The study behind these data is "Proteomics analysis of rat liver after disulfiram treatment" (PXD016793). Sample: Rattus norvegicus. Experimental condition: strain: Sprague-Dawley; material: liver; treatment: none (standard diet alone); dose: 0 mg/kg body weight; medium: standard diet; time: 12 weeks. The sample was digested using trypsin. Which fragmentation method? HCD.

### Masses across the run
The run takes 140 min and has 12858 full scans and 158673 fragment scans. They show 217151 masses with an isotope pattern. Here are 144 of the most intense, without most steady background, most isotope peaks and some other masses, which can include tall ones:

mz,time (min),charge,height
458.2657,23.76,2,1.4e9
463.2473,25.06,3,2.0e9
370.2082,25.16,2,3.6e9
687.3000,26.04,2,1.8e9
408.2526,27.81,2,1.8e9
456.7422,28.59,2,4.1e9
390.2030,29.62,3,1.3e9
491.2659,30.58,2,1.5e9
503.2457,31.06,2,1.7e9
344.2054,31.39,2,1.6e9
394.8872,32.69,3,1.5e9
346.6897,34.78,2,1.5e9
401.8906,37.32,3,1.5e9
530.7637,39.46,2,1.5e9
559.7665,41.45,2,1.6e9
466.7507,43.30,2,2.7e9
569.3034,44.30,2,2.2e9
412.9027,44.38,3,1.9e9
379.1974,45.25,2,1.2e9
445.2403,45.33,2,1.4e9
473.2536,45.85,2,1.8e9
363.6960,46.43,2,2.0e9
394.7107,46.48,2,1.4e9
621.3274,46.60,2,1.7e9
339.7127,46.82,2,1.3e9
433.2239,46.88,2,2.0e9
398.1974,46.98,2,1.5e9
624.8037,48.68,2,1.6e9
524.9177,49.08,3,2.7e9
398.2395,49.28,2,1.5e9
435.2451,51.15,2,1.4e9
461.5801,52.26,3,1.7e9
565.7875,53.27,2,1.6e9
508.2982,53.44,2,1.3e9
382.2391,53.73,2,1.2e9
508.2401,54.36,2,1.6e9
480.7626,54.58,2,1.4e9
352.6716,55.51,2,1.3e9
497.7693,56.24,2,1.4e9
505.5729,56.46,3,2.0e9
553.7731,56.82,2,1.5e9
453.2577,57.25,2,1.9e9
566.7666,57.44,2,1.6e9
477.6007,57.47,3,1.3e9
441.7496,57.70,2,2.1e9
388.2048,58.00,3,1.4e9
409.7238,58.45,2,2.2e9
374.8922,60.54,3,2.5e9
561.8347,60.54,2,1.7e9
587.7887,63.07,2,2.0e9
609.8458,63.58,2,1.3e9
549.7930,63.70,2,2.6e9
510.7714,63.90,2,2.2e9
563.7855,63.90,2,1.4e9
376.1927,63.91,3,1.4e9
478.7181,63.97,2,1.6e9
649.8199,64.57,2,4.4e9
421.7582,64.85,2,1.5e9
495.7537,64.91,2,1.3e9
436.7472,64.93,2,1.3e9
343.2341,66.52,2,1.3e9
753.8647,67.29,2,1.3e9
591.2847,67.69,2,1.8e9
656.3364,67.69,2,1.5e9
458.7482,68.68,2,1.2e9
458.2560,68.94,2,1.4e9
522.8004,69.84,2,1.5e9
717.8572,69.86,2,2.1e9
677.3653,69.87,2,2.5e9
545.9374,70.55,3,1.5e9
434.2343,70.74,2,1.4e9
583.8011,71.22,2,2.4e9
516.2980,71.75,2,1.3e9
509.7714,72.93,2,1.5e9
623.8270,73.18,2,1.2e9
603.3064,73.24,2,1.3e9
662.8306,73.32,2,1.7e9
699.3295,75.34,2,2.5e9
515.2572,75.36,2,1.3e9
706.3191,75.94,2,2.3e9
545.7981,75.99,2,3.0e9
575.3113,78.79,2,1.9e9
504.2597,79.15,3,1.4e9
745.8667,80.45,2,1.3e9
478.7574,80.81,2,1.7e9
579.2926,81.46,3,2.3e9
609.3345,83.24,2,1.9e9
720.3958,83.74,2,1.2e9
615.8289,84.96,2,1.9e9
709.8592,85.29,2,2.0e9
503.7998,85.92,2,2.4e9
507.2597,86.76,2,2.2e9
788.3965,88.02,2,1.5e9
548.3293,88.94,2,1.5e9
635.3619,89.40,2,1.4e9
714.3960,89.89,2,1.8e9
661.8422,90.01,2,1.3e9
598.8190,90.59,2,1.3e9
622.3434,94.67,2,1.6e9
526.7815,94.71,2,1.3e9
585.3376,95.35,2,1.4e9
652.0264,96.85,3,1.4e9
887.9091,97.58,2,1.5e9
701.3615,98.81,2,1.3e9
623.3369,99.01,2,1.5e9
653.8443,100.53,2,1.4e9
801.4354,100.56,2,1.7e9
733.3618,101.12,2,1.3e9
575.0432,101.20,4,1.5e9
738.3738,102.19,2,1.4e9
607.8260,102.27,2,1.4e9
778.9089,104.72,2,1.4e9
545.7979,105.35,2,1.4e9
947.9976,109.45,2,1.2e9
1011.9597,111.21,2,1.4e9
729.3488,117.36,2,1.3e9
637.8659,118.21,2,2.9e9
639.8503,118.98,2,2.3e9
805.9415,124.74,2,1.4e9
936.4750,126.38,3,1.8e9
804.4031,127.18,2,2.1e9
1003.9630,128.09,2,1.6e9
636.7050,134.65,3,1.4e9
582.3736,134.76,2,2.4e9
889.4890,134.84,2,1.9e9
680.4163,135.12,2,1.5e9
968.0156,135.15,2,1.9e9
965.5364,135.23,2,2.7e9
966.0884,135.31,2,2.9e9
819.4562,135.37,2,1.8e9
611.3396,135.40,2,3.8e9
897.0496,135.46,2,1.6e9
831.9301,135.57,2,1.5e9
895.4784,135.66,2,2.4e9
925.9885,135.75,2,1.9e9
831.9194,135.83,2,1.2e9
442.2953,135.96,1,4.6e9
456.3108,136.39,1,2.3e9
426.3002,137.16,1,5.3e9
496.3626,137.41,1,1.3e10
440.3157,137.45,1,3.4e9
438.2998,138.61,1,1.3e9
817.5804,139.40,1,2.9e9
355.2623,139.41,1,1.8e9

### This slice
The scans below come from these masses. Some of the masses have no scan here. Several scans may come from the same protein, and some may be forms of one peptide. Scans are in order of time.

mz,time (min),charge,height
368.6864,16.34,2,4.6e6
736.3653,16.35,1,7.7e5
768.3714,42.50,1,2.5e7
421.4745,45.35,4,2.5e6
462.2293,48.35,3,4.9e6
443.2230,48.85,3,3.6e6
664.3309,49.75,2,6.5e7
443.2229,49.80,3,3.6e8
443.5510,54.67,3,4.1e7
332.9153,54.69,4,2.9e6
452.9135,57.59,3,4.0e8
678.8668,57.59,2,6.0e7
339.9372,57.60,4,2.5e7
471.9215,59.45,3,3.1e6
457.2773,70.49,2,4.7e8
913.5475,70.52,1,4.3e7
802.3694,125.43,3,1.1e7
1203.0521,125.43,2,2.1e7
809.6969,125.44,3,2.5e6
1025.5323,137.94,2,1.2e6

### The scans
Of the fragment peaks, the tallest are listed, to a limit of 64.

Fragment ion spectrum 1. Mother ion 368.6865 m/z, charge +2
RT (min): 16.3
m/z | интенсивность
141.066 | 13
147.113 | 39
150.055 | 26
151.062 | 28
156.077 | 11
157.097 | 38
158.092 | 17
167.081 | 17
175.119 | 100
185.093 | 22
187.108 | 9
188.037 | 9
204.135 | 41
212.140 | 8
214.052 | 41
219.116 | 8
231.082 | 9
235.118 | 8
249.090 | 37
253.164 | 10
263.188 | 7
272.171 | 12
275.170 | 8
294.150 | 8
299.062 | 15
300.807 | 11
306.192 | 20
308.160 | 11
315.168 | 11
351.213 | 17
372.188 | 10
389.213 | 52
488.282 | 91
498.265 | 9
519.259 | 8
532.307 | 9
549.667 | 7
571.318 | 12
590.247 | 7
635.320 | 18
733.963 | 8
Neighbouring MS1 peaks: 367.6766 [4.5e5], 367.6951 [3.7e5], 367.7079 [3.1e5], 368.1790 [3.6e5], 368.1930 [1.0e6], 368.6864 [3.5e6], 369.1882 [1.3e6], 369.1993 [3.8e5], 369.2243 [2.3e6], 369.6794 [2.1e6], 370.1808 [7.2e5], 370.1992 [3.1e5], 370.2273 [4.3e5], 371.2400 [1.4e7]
Top hit: TM(+15.99)VGQGK
Conf.: firm, 99%
Other candidates: none close
Source protein: Delta-1-pyrroline-5-carboxylate dehydrogenase, mitochondrial (Aldh4a1, P0C2X9)
Identified fragments: {"147.113": "y(1)+", "185.093": "b(2)-CH4SO+", "187.108": "y(2)-NH3+", "204.135": "y(2)+", "231.082": "b(2)-H2O+", "249.090": "b(2)+", "315.168": "y(3)-NH3+", "372.188": "y(4)-NH3+", "389.213": "y(4)+", "488.282": "y(5)+", "571.318": "y(6)-CH4SO+", "635.320": "y(6)+"}

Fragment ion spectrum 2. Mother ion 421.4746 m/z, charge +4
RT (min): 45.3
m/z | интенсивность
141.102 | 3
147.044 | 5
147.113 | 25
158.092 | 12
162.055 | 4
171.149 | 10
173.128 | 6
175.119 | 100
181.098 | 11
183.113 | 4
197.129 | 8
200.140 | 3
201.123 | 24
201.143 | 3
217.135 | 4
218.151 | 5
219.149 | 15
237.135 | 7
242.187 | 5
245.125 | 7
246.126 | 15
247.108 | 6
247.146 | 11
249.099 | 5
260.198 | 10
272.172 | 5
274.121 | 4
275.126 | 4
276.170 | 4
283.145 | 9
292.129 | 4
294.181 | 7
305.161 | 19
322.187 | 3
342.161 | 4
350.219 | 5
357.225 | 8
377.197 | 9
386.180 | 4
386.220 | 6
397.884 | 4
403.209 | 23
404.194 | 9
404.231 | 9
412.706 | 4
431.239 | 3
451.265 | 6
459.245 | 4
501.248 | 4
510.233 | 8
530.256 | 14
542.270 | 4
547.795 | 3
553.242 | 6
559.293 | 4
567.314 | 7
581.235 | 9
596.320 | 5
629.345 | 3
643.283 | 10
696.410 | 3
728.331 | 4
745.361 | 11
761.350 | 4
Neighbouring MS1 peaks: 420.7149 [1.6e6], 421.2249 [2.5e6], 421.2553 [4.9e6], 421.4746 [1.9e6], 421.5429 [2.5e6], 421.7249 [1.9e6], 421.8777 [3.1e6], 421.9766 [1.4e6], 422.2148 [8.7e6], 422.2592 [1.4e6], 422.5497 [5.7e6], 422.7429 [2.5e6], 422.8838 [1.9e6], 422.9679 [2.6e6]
Top hit: YQLSPFNHGH(+57.02)KVAK
Conf.: speculative, 20%
Other candidates: YQLSPFNHGHK(+57.02)VAK, speculative, 15%
The peaks do not settle the modification site.
Source protein: Delta-1-pyrroline-5-carboxylate dehydrogenase, mitochondrial (Aldh4a1, P0C2X9), if the peptide is right
Identified fragments for the leading candidate: {"147.113": "y(1)+", "200.140": "y(2)-H2O+", "201.123": "y(2)-NH3+", "218.151": "y(2)+", "274.121": "b(2)-H2O+", "292.129": "b(2)+", "397.884": "y(10)+++", "547.795": "y(9)++", "596.320": "y(10)++", "696.410": "y(6)+"}

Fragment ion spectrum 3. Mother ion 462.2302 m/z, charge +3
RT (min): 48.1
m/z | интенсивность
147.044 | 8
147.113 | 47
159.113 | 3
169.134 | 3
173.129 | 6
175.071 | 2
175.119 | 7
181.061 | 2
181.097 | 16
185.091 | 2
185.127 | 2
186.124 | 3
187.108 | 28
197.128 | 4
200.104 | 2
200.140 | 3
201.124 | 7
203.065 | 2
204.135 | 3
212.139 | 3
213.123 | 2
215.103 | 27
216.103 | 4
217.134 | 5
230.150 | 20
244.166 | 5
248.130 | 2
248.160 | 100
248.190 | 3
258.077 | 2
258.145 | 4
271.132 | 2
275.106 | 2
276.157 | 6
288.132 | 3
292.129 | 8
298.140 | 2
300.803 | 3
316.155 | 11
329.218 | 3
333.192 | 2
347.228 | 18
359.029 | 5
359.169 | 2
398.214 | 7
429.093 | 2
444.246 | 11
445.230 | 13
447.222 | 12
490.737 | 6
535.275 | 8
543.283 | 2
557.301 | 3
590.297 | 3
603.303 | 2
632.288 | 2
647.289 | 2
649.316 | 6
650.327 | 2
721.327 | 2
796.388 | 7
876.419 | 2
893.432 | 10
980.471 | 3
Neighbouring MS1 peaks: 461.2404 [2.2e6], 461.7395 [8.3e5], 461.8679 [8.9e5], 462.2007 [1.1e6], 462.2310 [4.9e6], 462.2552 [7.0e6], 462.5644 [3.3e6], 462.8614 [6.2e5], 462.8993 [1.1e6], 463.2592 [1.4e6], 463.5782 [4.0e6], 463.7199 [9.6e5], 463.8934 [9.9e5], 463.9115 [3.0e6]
Top hit: YQLSPFNHGHK(+57.02)
Conf.: tentative, 55%
Other candidates: YQLSPFNHGH(+57.02)K, speculative, 15%
The peaks do not settle the modification site.
Source protein: Delta-1-pyrroline-5-carboxylate dehydrogenase, mitochondrial (Aldh4a1, P0C2X9), if the peptide is right
Identified fragments for the leading candidate: {"186.124": "y(1)-H2O+", "187.108": "y(1)-NH3+", "204.135": "y(1)+", "275.106": "b(2)-NH3+", "292.129": "b(2)+", "359.169": "internal PFN", "398.214": "y(3)+", "447.222": "y(7)++", "490.737": "y(8)++", "535.275": "y(4)+", "632.288": "y(5)-NH3+", "649.316": "y(5)+", "796.388": "y(6)+", "876.419": "y(7)-NH3+", "893.432": "y(7)+", "980.471": "y(8)+"}

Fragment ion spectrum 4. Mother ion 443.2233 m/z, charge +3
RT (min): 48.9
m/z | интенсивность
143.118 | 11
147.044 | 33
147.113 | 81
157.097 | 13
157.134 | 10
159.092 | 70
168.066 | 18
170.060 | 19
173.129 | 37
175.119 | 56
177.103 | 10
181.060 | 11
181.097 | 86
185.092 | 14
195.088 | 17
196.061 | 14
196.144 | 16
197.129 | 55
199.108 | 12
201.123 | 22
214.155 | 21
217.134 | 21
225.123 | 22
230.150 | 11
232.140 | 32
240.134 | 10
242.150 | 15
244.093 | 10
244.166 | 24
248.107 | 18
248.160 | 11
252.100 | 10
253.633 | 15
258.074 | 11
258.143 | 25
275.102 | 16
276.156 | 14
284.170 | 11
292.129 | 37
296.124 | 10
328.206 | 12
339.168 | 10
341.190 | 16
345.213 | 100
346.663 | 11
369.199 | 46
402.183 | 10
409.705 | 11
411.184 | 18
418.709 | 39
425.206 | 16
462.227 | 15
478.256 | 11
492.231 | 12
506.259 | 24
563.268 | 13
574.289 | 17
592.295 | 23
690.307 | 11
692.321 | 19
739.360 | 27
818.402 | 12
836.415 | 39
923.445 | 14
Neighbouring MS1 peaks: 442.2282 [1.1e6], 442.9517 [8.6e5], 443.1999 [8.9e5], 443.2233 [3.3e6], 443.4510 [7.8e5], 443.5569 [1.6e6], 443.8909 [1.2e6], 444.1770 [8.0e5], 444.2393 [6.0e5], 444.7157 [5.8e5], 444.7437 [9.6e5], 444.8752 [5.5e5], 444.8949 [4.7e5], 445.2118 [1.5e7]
Top hit: YQLSPFNHGHK
Conf.: firm, 99%
Other candidates: none close
Source protein: Delta-1-pyrroline-5-carboxylate dehydrogenase, mitochondrial (Aldh4a1, P0C2X9)
Identified fragments: {"147.113": "y(1)+", "275.102": "b(2)-NH3+", "284.170": "y(2)+", "292.129": "b(2)+", "341.190": "y(3)+", "418.709": "y(7)++", "462.227": "y(8)++", "478.256": "y(4)+", "574.289": "y(10)-NH3++", "592.295": "y(5)+", "690.307": "internal PFNHGH", "739.360": "y(6)+", "836.415": "y(7)+", "923.445": "y(8)+"}

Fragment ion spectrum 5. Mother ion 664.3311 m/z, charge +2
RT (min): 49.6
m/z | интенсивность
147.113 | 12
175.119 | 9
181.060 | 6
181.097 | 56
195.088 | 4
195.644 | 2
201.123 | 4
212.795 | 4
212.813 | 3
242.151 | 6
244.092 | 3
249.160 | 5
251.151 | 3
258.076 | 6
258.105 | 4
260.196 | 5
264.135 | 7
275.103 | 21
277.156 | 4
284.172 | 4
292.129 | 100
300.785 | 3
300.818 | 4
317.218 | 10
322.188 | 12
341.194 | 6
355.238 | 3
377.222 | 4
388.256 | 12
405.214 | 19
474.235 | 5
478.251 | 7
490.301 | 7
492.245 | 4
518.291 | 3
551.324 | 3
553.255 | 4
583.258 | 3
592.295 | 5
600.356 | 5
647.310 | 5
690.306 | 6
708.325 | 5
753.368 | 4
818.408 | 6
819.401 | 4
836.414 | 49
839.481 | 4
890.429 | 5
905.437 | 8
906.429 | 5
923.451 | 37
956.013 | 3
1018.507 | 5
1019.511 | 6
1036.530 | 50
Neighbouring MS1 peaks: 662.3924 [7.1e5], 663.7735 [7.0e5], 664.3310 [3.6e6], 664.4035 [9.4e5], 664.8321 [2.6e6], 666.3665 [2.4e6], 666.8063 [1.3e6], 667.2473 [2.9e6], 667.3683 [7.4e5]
Same neutral mass as scan 4, at another charge. The peaks in common include scan 4's b(2)+, y(1)+, y(2)+, y(3)+, y(4)+, y(5)+, y(7)+ and y(8)+.
Top hit: YQLSPFNHGHK
Conf.: firm, 99%
Other candidates: none close
Source protein: Delta-1-pyrroline-5-carboxylate dehydrogenase, mitochondrial (Aldh4a1, P0C2X9)
Identified fragments: {"147.113": "y(1)+", "195.088": "internal HG", "201.123": "internal LS", "242.151": "internal QL", "264.135": "a(2)+", "275.103": "b(2)-NH3+", "284.172": "y(2)+", "292.129": "b(2)+", "341.194": "y(3)+", "377.222": "a(3)+", "405.214": "b(3)+", "474.235": "b(4)-H2O+", "478.251": "y(4)+", "492.245": "b(4)+", "553.255": "internal PFNHG", "592.295": "y(5)+", "690.306": "internal PFNHGH", "819.401": "y(7)-NH3+", "836.414": "y(7)+", "905.437": "y(8)-H2O+", "906.429": "y(8)-NH3+", "923.451": "y(8)+", "1019.511": "y(9)-NH3+", "1036.530": "y(9)+"}

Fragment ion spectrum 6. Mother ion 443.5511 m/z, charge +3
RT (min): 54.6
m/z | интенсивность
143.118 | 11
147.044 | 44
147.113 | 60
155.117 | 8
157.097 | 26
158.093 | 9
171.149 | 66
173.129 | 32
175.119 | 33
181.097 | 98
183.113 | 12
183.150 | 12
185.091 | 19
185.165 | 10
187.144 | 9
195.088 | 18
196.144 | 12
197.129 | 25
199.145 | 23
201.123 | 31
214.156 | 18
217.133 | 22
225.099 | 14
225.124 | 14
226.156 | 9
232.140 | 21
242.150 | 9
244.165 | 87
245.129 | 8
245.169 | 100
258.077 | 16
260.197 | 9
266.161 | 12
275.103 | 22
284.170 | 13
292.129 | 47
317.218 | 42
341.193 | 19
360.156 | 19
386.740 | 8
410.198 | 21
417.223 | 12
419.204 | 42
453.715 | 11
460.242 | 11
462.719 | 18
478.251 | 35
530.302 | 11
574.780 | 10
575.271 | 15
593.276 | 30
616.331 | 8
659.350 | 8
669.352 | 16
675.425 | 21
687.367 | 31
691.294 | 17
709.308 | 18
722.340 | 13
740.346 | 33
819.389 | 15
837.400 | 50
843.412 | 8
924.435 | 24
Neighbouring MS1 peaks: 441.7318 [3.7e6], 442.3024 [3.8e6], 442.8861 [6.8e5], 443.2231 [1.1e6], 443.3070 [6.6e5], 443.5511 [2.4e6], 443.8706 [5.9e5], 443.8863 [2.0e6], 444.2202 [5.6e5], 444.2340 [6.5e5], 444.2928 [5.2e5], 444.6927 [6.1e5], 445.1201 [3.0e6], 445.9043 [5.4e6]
Compared with scan 4, this peptide measures about 0.98 Da heavier. Shared peaks include that scan's b(2)+, y(1)+, y(2)+, y(3)+ and y(4)+. Shifted by that mass, divided by the ion's charge: scan 4's y(5)+ to 593.276, y(6)+ to 740.346, y(7)+ to 837.400, y(7)++ to 419.204, y(8)+ to 924.435.
Top hit: YQLSPFN(+0.98)HGHK
Conf.: firm, 99%
Other candidates: none close
Source protein: Delta-1-pyrroline-5-carboxylate dehydrogenase, mitochondrial (Aldh4a1, P0C2X9)
Identified fragments: {"147.113": "y(1)+", "266.161": "y(2)-H2O+", "275.103": "b(2)-NH3+", "284.170": "y(2)+", "292.129": "b(2)+", "341.193": "y(3)+", "360.156": "internal PFN(+0.98)", "419.204": "y(7)++", "453.715": "y(8)-H2O++", "460.242": "y(4)-H2O+", "462.719": "y(8)++", "478.251": "y(4)+", "574.780": "y(10)-NH3++", "593.276": "y(5)+", "691.294": "internal PFN(+0.98)HGH", "740.346": "y(6)+", "837.400": "y(7)+", "924.435": "y(8)+"}

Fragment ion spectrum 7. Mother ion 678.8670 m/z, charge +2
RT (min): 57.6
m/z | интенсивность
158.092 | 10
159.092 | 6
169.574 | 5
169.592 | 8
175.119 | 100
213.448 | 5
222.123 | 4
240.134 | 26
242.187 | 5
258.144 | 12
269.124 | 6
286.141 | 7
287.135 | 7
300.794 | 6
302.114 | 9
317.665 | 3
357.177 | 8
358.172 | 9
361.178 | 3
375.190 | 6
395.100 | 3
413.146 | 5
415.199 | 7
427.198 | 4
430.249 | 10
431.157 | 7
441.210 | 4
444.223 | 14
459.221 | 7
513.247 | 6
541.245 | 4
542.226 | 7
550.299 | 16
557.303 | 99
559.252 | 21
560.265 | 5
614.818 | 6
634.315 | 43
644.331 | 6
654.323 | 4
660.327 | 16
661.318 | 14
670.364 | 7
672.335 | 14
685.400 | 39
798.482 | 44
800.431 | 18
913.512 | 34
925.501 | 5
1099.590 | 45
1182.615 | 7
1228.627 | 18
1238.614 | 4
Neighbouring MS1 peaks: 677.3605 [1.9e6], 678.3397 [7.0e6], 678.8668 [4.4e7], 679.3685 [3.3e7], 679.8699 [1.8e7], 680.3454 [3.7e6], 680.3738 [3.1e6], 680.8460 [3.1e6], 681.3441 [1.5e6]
Top hit: KEWDLKPVADR
Conf.: firm, 99%
Other candidates: none close
Source protein: Delta-1-pyrroline-5-carboxylate dehydrogenase, mitochondrial (Aldh4a1, P0C2X9)
Identified fragments: {"158.092": "y(1)-NH3+", "159.092": "immonium W", "175.119": "y(1)+", "240.134": "b(2)-H2O+", "242.187": "internal LK", "258.144": "b(2)+", "286.141": "internal VAD", "302.114": "internal WD", "413.146": "internal EWD-H2O", "415.199": "internal WDL", "427.198": "b(3)-NH3+", "431.157": "internal EWD", "444.223": "b(3)+", "541.245": "b(4)-H2O+", "542.226": "b(4)-NH3+", "550.299": "y(9)++", "557.303": "y(5)+", "559.252": "b(4)+", "614.818": "y(10)++", "654.323": "b(5)-H2O+", "672.335": "b(5)+", "685.400": "y(6)+", "798.482": "y(7)+", "800.431": "b(6)+", "913.512": "y(8)+", "1099.590": "y(9)+", "1182.615": "b(10)+", "1228.627": "y(10)+"}

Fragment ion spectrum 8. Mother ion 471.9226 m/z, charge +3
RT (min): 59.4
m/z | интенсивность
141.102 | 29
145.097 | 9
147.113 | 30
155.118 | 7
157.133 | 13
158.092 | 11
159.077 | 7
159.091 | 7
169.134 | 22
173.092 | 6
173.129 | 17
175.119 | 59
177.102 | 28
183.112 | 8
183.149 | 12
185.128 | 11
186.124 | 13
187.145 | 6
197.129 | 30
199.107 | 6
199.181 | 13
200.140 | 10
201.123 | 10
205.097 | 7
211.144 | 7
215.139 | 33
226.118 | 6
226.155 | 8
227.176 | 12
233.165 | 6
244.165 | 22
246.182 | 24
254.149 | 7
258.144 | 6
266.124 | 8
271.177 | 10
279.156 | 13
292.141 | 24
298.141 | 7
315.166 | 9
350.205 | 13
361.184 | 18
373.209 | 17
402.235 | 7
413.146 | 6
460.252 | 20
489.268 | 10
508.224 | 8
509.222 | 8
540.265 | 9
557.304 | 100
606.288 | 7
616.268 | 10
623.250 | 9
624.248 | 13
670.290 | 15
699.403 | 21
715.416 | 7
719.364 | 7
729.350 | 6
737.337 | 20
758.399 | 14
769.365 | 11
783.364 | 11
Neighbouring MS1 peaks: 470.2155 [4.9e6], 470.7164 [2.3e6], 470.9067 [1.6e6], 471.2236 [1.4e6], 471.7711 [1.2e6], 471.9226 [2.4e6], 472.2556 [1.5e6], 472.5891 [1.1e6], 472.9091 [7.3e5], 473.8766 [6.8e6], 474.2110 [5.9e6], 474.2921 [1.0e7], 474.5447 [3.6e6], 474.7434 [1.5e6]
Relative to scan 7, this peptide measures about 57.03 Da heavier. Shared peaks include that scan's y(1)+ and y(5)+. Shifted by that mass: scan 7's b(2)+ to 315.166, b(4)+ to 616.268, b(5)+ to 729.350.
Top hit: K(+57.02)EWDLKPVADR
Conf.: fair, 70%
Other candidates: (+57.02)-KEWDLKPVADR, speculative, 15%
The peaks do not settle the modification site.
Source protein: Delta-1-pyrroline-5-carboxylate dehydrogenase, mitochondrial (Aldh4a1, P0C2X9)
Identified fragments for the leading candidate: {"158.092": "y(1)-NH3+", "159.091": "immonium W", "175.119": "y(1)+", "279.156": "y(5)++", "298.141": "b(2)-NH3+", "315.166": "b(2)+", "361.184": "y(3)+", "460.252": "y(4)+", "557.304": "y(5)+", "616.268": "b(4)+", "729.350": "b(5)+"}

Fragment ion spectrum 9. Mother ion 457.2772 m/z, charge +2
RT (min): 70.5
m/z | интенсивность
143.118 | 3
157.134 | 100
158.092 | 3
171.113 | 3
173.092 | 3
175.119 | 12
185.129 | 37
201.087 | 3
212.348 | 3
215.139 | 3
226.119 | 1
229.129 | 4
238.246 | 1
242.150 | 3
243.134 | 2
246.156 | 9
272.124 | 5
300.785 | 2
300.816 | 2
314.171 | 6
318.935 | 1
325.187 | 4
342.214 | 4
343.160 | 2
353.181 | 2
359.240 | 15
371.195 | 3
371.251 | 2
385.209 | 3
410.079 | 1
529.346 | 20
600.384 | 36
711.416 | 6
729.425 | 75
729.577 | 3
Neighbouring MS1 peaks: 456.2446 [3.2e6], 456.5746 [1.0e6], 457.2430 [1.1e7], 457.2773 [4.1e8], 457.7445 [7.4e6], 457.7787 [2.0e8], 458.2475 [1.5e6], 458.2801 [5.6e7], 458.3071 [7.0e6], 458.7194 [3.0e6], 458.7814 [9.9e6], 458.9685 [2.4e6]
Top hit: AIEAAVLAR
Conf.: firm, 99%
Other candidates: none close
Source protein: Delta-1-pyrroline-5-carboxylate dehydrogenase, mitochondrial (Aldh4a1, P0C2X9)
Identified fragments: {"143.118": "internal AV-CO", "157.134": "a(2)+", "158.092": "y(1)-NH3+", "171.113": "internal AV", "173.092": "internal EA-CO", "175.119": "y(1)+", "185.129": "b(2)+", "201.087": "internal EA", "215.139": "internal IE-CO", "229.129": "y(2)-NH3+", "242.150": "internal AAV", "243.134": "internal IE", "246.156": "y(2)+", "272.124": "internal EAA", "314.171": "b(3)+", "342.214": "y(3)-NH3+", "359.240": "y(3)+", "371.195": "internal EAAV", "385.209": "b(4)+", "529.346": "y(5)+", "600.384": "y(6)+", "711.416": "y(7)-H2O+", "729.425": "y(7)+"}

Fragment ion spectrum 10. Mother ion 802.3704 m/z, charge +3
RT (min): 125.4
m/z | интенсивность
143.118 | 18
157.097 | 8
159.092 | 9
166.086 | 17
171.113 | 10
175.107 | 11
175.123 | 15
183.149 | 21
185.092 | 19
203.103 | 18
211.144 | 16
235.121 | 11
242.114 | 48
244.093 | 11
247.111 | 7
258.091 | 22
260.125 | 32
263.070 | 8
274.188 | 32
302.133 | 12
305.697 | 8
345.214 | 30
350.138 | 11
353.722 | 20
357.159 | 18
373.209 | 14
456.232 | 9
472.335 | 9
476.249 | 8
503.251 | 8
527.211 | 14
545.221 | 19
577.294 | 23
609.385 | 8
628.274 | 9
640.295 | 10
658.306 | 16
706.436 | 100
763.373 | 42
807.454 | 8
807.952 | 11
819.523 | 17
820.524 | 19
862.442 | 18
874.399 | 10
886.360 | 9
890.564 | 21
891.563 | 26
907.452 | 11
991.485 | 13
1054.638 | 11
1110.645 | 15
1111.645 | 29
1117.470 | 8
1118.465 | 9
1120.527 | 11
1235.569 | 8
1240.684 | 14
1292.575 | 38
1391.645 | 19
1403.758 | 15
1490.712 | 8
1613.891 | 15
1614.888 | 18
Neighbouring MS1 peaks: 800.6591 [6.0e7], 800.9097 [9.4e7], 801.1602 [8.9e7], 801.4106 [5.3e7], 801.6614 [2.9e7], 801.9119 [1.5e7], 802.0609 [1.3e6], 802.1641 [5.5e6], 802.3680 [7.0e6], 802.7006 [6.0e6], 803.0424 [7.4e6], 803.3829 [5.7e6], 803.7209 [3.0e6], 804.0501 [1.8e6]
Top hit: DQTEAIPC(+57.02)VVGDEEVWTSDVR
Conf.: firm, 99%
Other candidates: none close
Source protein: Delta-1-pyrroline-5-carboxylate dehydrogenase, mitochondrial (Aldh4a1, P0C2X9)
Identified fragments: {"159.092": "immonium W", "244.093": "b(2)+", "274.188": "y(2)+", "302.133": "internal TEA", "357.159": "internal PC(+57.02)V", "476.249": "y(4)+", "527.211": "b(5)-H2O+", "545.221": "b(5)+", "577.294": "y(5)+", "628.274": "internal PC(+57.02)VVGD", "640.295": "b(6)-H2O+", "658.306": "b(6)+", "763.373": "y(6)+", "862.442": "y(7)+", "874.399": "y(15)++", "991.485": "y(8)+", "1120.527": "y(9)+", "1292.575": "y(11)+", "1391.645": "y(12)+", "1490.712": "y(13)+"}

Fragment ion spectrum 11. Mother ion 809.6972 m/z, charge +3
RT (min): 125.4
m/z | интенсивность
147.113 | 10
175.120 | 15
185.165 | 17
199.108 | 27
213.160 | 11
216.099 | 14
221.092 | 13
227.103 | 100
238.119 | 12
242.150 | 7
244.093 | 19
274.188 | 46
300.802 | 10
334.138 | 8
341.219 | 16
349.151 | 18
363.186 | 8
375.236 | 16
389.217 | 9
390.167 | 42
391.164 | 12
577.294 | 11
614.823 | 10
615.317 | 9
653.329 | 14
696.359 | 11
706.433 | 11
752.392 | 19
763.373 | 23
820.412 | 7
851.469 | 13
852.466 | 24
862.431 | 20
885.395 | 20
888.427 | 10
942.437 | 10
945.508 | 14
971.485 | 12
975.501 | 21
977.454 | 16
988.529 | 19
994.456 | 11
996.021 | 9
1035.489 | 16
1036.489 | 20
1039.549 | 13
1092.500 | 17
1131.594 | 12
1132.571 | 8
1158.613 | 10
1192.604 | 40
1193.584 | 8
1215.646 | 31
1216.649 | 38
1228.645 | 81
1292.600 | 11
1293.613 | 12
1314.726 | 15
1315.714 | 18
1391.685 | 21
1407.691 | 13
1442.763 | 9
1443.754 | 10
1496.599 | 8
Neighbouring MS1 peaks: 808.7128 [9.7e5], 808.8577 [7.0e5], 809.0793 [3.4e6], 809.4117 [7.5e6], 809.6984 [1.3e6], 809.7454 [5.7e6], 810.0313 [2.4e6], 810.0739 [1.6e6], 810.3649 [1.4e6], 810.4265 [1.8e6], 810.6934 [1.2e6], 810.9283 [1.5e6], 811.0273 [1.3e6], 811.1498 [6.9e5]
Top hit: DQTEAIPC(+57.02)VVGDEEVWTSDVR and a sodium ion in place of a proton (+21.982 Da), position not fixed by the fragments
Conf.: tentative, 40%
Other candidates: none close
Source protein: Delta-1-pyrroline-5-carboxylate dehydrogenase, mitochondrial (Aldh4a1, P0C2X9), if the peptide is right
Identified fragments: {"175.120": "y(1)+", "216.099": "a(2)+", "244.093": "b(2)+", "274.188": "y(2)+", "389.217": "y(3)+", "577.294": "y(5)+", "763.373": "y(6)+", "885.395": "y(15)++", "977.454": "y(17)++", "1092.500": "y(19)++"}

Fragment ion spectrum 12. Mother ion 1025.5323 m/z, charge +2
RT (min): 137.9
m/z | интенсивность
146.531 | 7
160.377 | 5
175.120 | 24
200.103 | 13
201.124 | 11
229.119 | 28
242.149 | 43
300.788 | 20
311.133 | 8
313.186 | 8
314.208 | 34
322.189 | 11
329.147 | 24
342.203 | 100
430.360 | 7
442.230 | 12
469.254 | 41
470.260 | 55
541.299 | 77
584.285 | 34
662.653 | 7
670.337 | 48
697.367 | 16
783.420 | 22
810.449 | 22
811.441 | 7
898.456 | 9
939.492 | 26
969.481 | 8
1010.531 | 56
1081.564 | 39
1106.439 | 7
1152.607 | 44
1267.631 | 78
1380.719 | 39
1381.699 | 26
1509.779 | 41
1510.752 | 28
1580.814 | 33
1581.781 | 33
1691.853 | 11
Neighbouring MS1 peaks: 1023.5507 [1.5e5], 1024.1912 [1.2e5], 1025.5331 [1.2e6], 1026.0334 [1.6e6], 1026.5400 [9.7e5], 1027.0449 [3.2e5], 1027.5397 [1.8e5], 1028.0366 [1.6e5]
Top hit: (+27.99)-TVIQAEIDAAAELIDFFR
Conf.: fair, 80%
Other candidates: T(+27.99)VIQAEIDAAAELIDFFR, speculative, 5%
The peaks do not settle the modification site.
Source protein: Delta-1-pyrroline-5-carboxylate dehydrogenase, mitochondrial (Aldh4a1, P0C2X9)
Identified fragments for the leading candidate: {"175.120": "y(1)+", "200.103": "internal QA", "201.124": "a(2)+", "229.119": "b(2)+", "242.149": "internal IQ", "311.133": "internal QAE-H2O", "313.186": "internal IQA", "314.208": "a(3)+", "322.189": "y(2)+", "329.147": "internal QAE", "342.203": "b(3)+", "442.230": "internal IQAE", "469.254": "y(3)+", "470.260": "b(4)+", "541.299": "b(5)+", "584.285": "y(4)+", "670.337": "b(6)+", "697.367": "y(5)+", "783.420": "b(7)+", "810.449": "y(6)+", "898.456": "b(8)+", "939.492": "y(7)+", "969.481": "b(9)+", "1010.531": "y(8)+", "1081.564": "y(9)+", "1152.607": "y(10)+", "1267.631": "y(11)+", "1380.719": "y(12)+", "1509.779": "y(13)+", "1580.814": "y(14)+", "1581.781": "b(15)+", "1691.853": "y(15)-NH3+"}

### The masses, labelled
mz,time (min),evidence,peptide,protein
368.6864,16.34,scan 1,TM(+15.99)VGQGK,Aldh4a1
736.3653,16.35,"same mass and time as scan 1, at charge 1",TM(+15.99)VGQGK,Aldh4a1
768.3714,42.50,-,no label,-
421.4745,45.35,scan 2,YQLSPFNHGH(+57.02)KVAK (only a guess),"Aldh4a1, if the peptide is right"
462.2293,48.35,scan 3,YQLSPFNHGHK(+57.02) (uncertain),"Aldh4a1, if the peptide is right"
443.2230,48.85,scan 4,YQLSPFNHGHK,Aldh4a1
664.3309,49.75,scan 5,YQLSPFNHGHK,Aldh4a1
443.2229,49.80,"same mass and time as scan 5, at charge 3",YQLSPFNHGHK,Aldh4a1
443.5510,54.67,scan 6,YQLSPFN(+0.98)HGHK,Aldh4a1
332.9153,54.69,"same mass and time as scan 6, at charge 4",YQLSPFN(+0.98)HGHK,Aldh4a1
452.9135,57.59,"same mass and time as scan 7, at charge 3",KEWDLKPVADR,Aldh4a1
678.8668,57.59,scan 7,KEWDLKPVADR,Aldh4a1
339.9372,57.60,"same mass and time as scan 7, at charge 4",KEWDLKPVADR,Aldh4a1
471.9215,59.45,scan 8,K(+57.02)EWDLKPVADR (site uncertain),Aldh4a1
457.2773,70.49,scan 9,AIEAAVLAR,Aldh4a1
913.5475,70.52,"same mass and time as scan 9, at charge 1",AIEAAVLAR,Aldh4a1
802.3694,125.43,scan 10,DQTEAIPC(+57.02)VVGDEEVWTSDVR,Aldh4a1
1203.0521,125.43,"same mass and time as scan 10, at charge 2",DQTEAIPC(+57.02)VVGDEEVWTSDVR,Aldh4a1
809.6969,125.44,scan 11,"DQTEAIPC(+57.02)VVGDEEVWTSDVR, carrying a sodium ion in place of a proton (+21.982 Da) at an undetermined site (only a guess)","Aldh4a1, if the peptide is right"
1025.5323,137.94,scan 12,(+27.99)-TVIQAEIDAAAELIDFFR (site uncertain),Aldh4a1

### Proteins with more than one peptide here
- Scans 1, 4, 5, 6, 7, 8, 9, 10 and 12: 6 peptides of Delta-1-pyrroline-5-carboxylate dehydrogenase, mitochondrial (Aldh4a1, P0C2X9). These scans cover residues 58-89, 104-123 and 146-170 of its 563 residues. Scans 2, 3 and 11 may belong here too.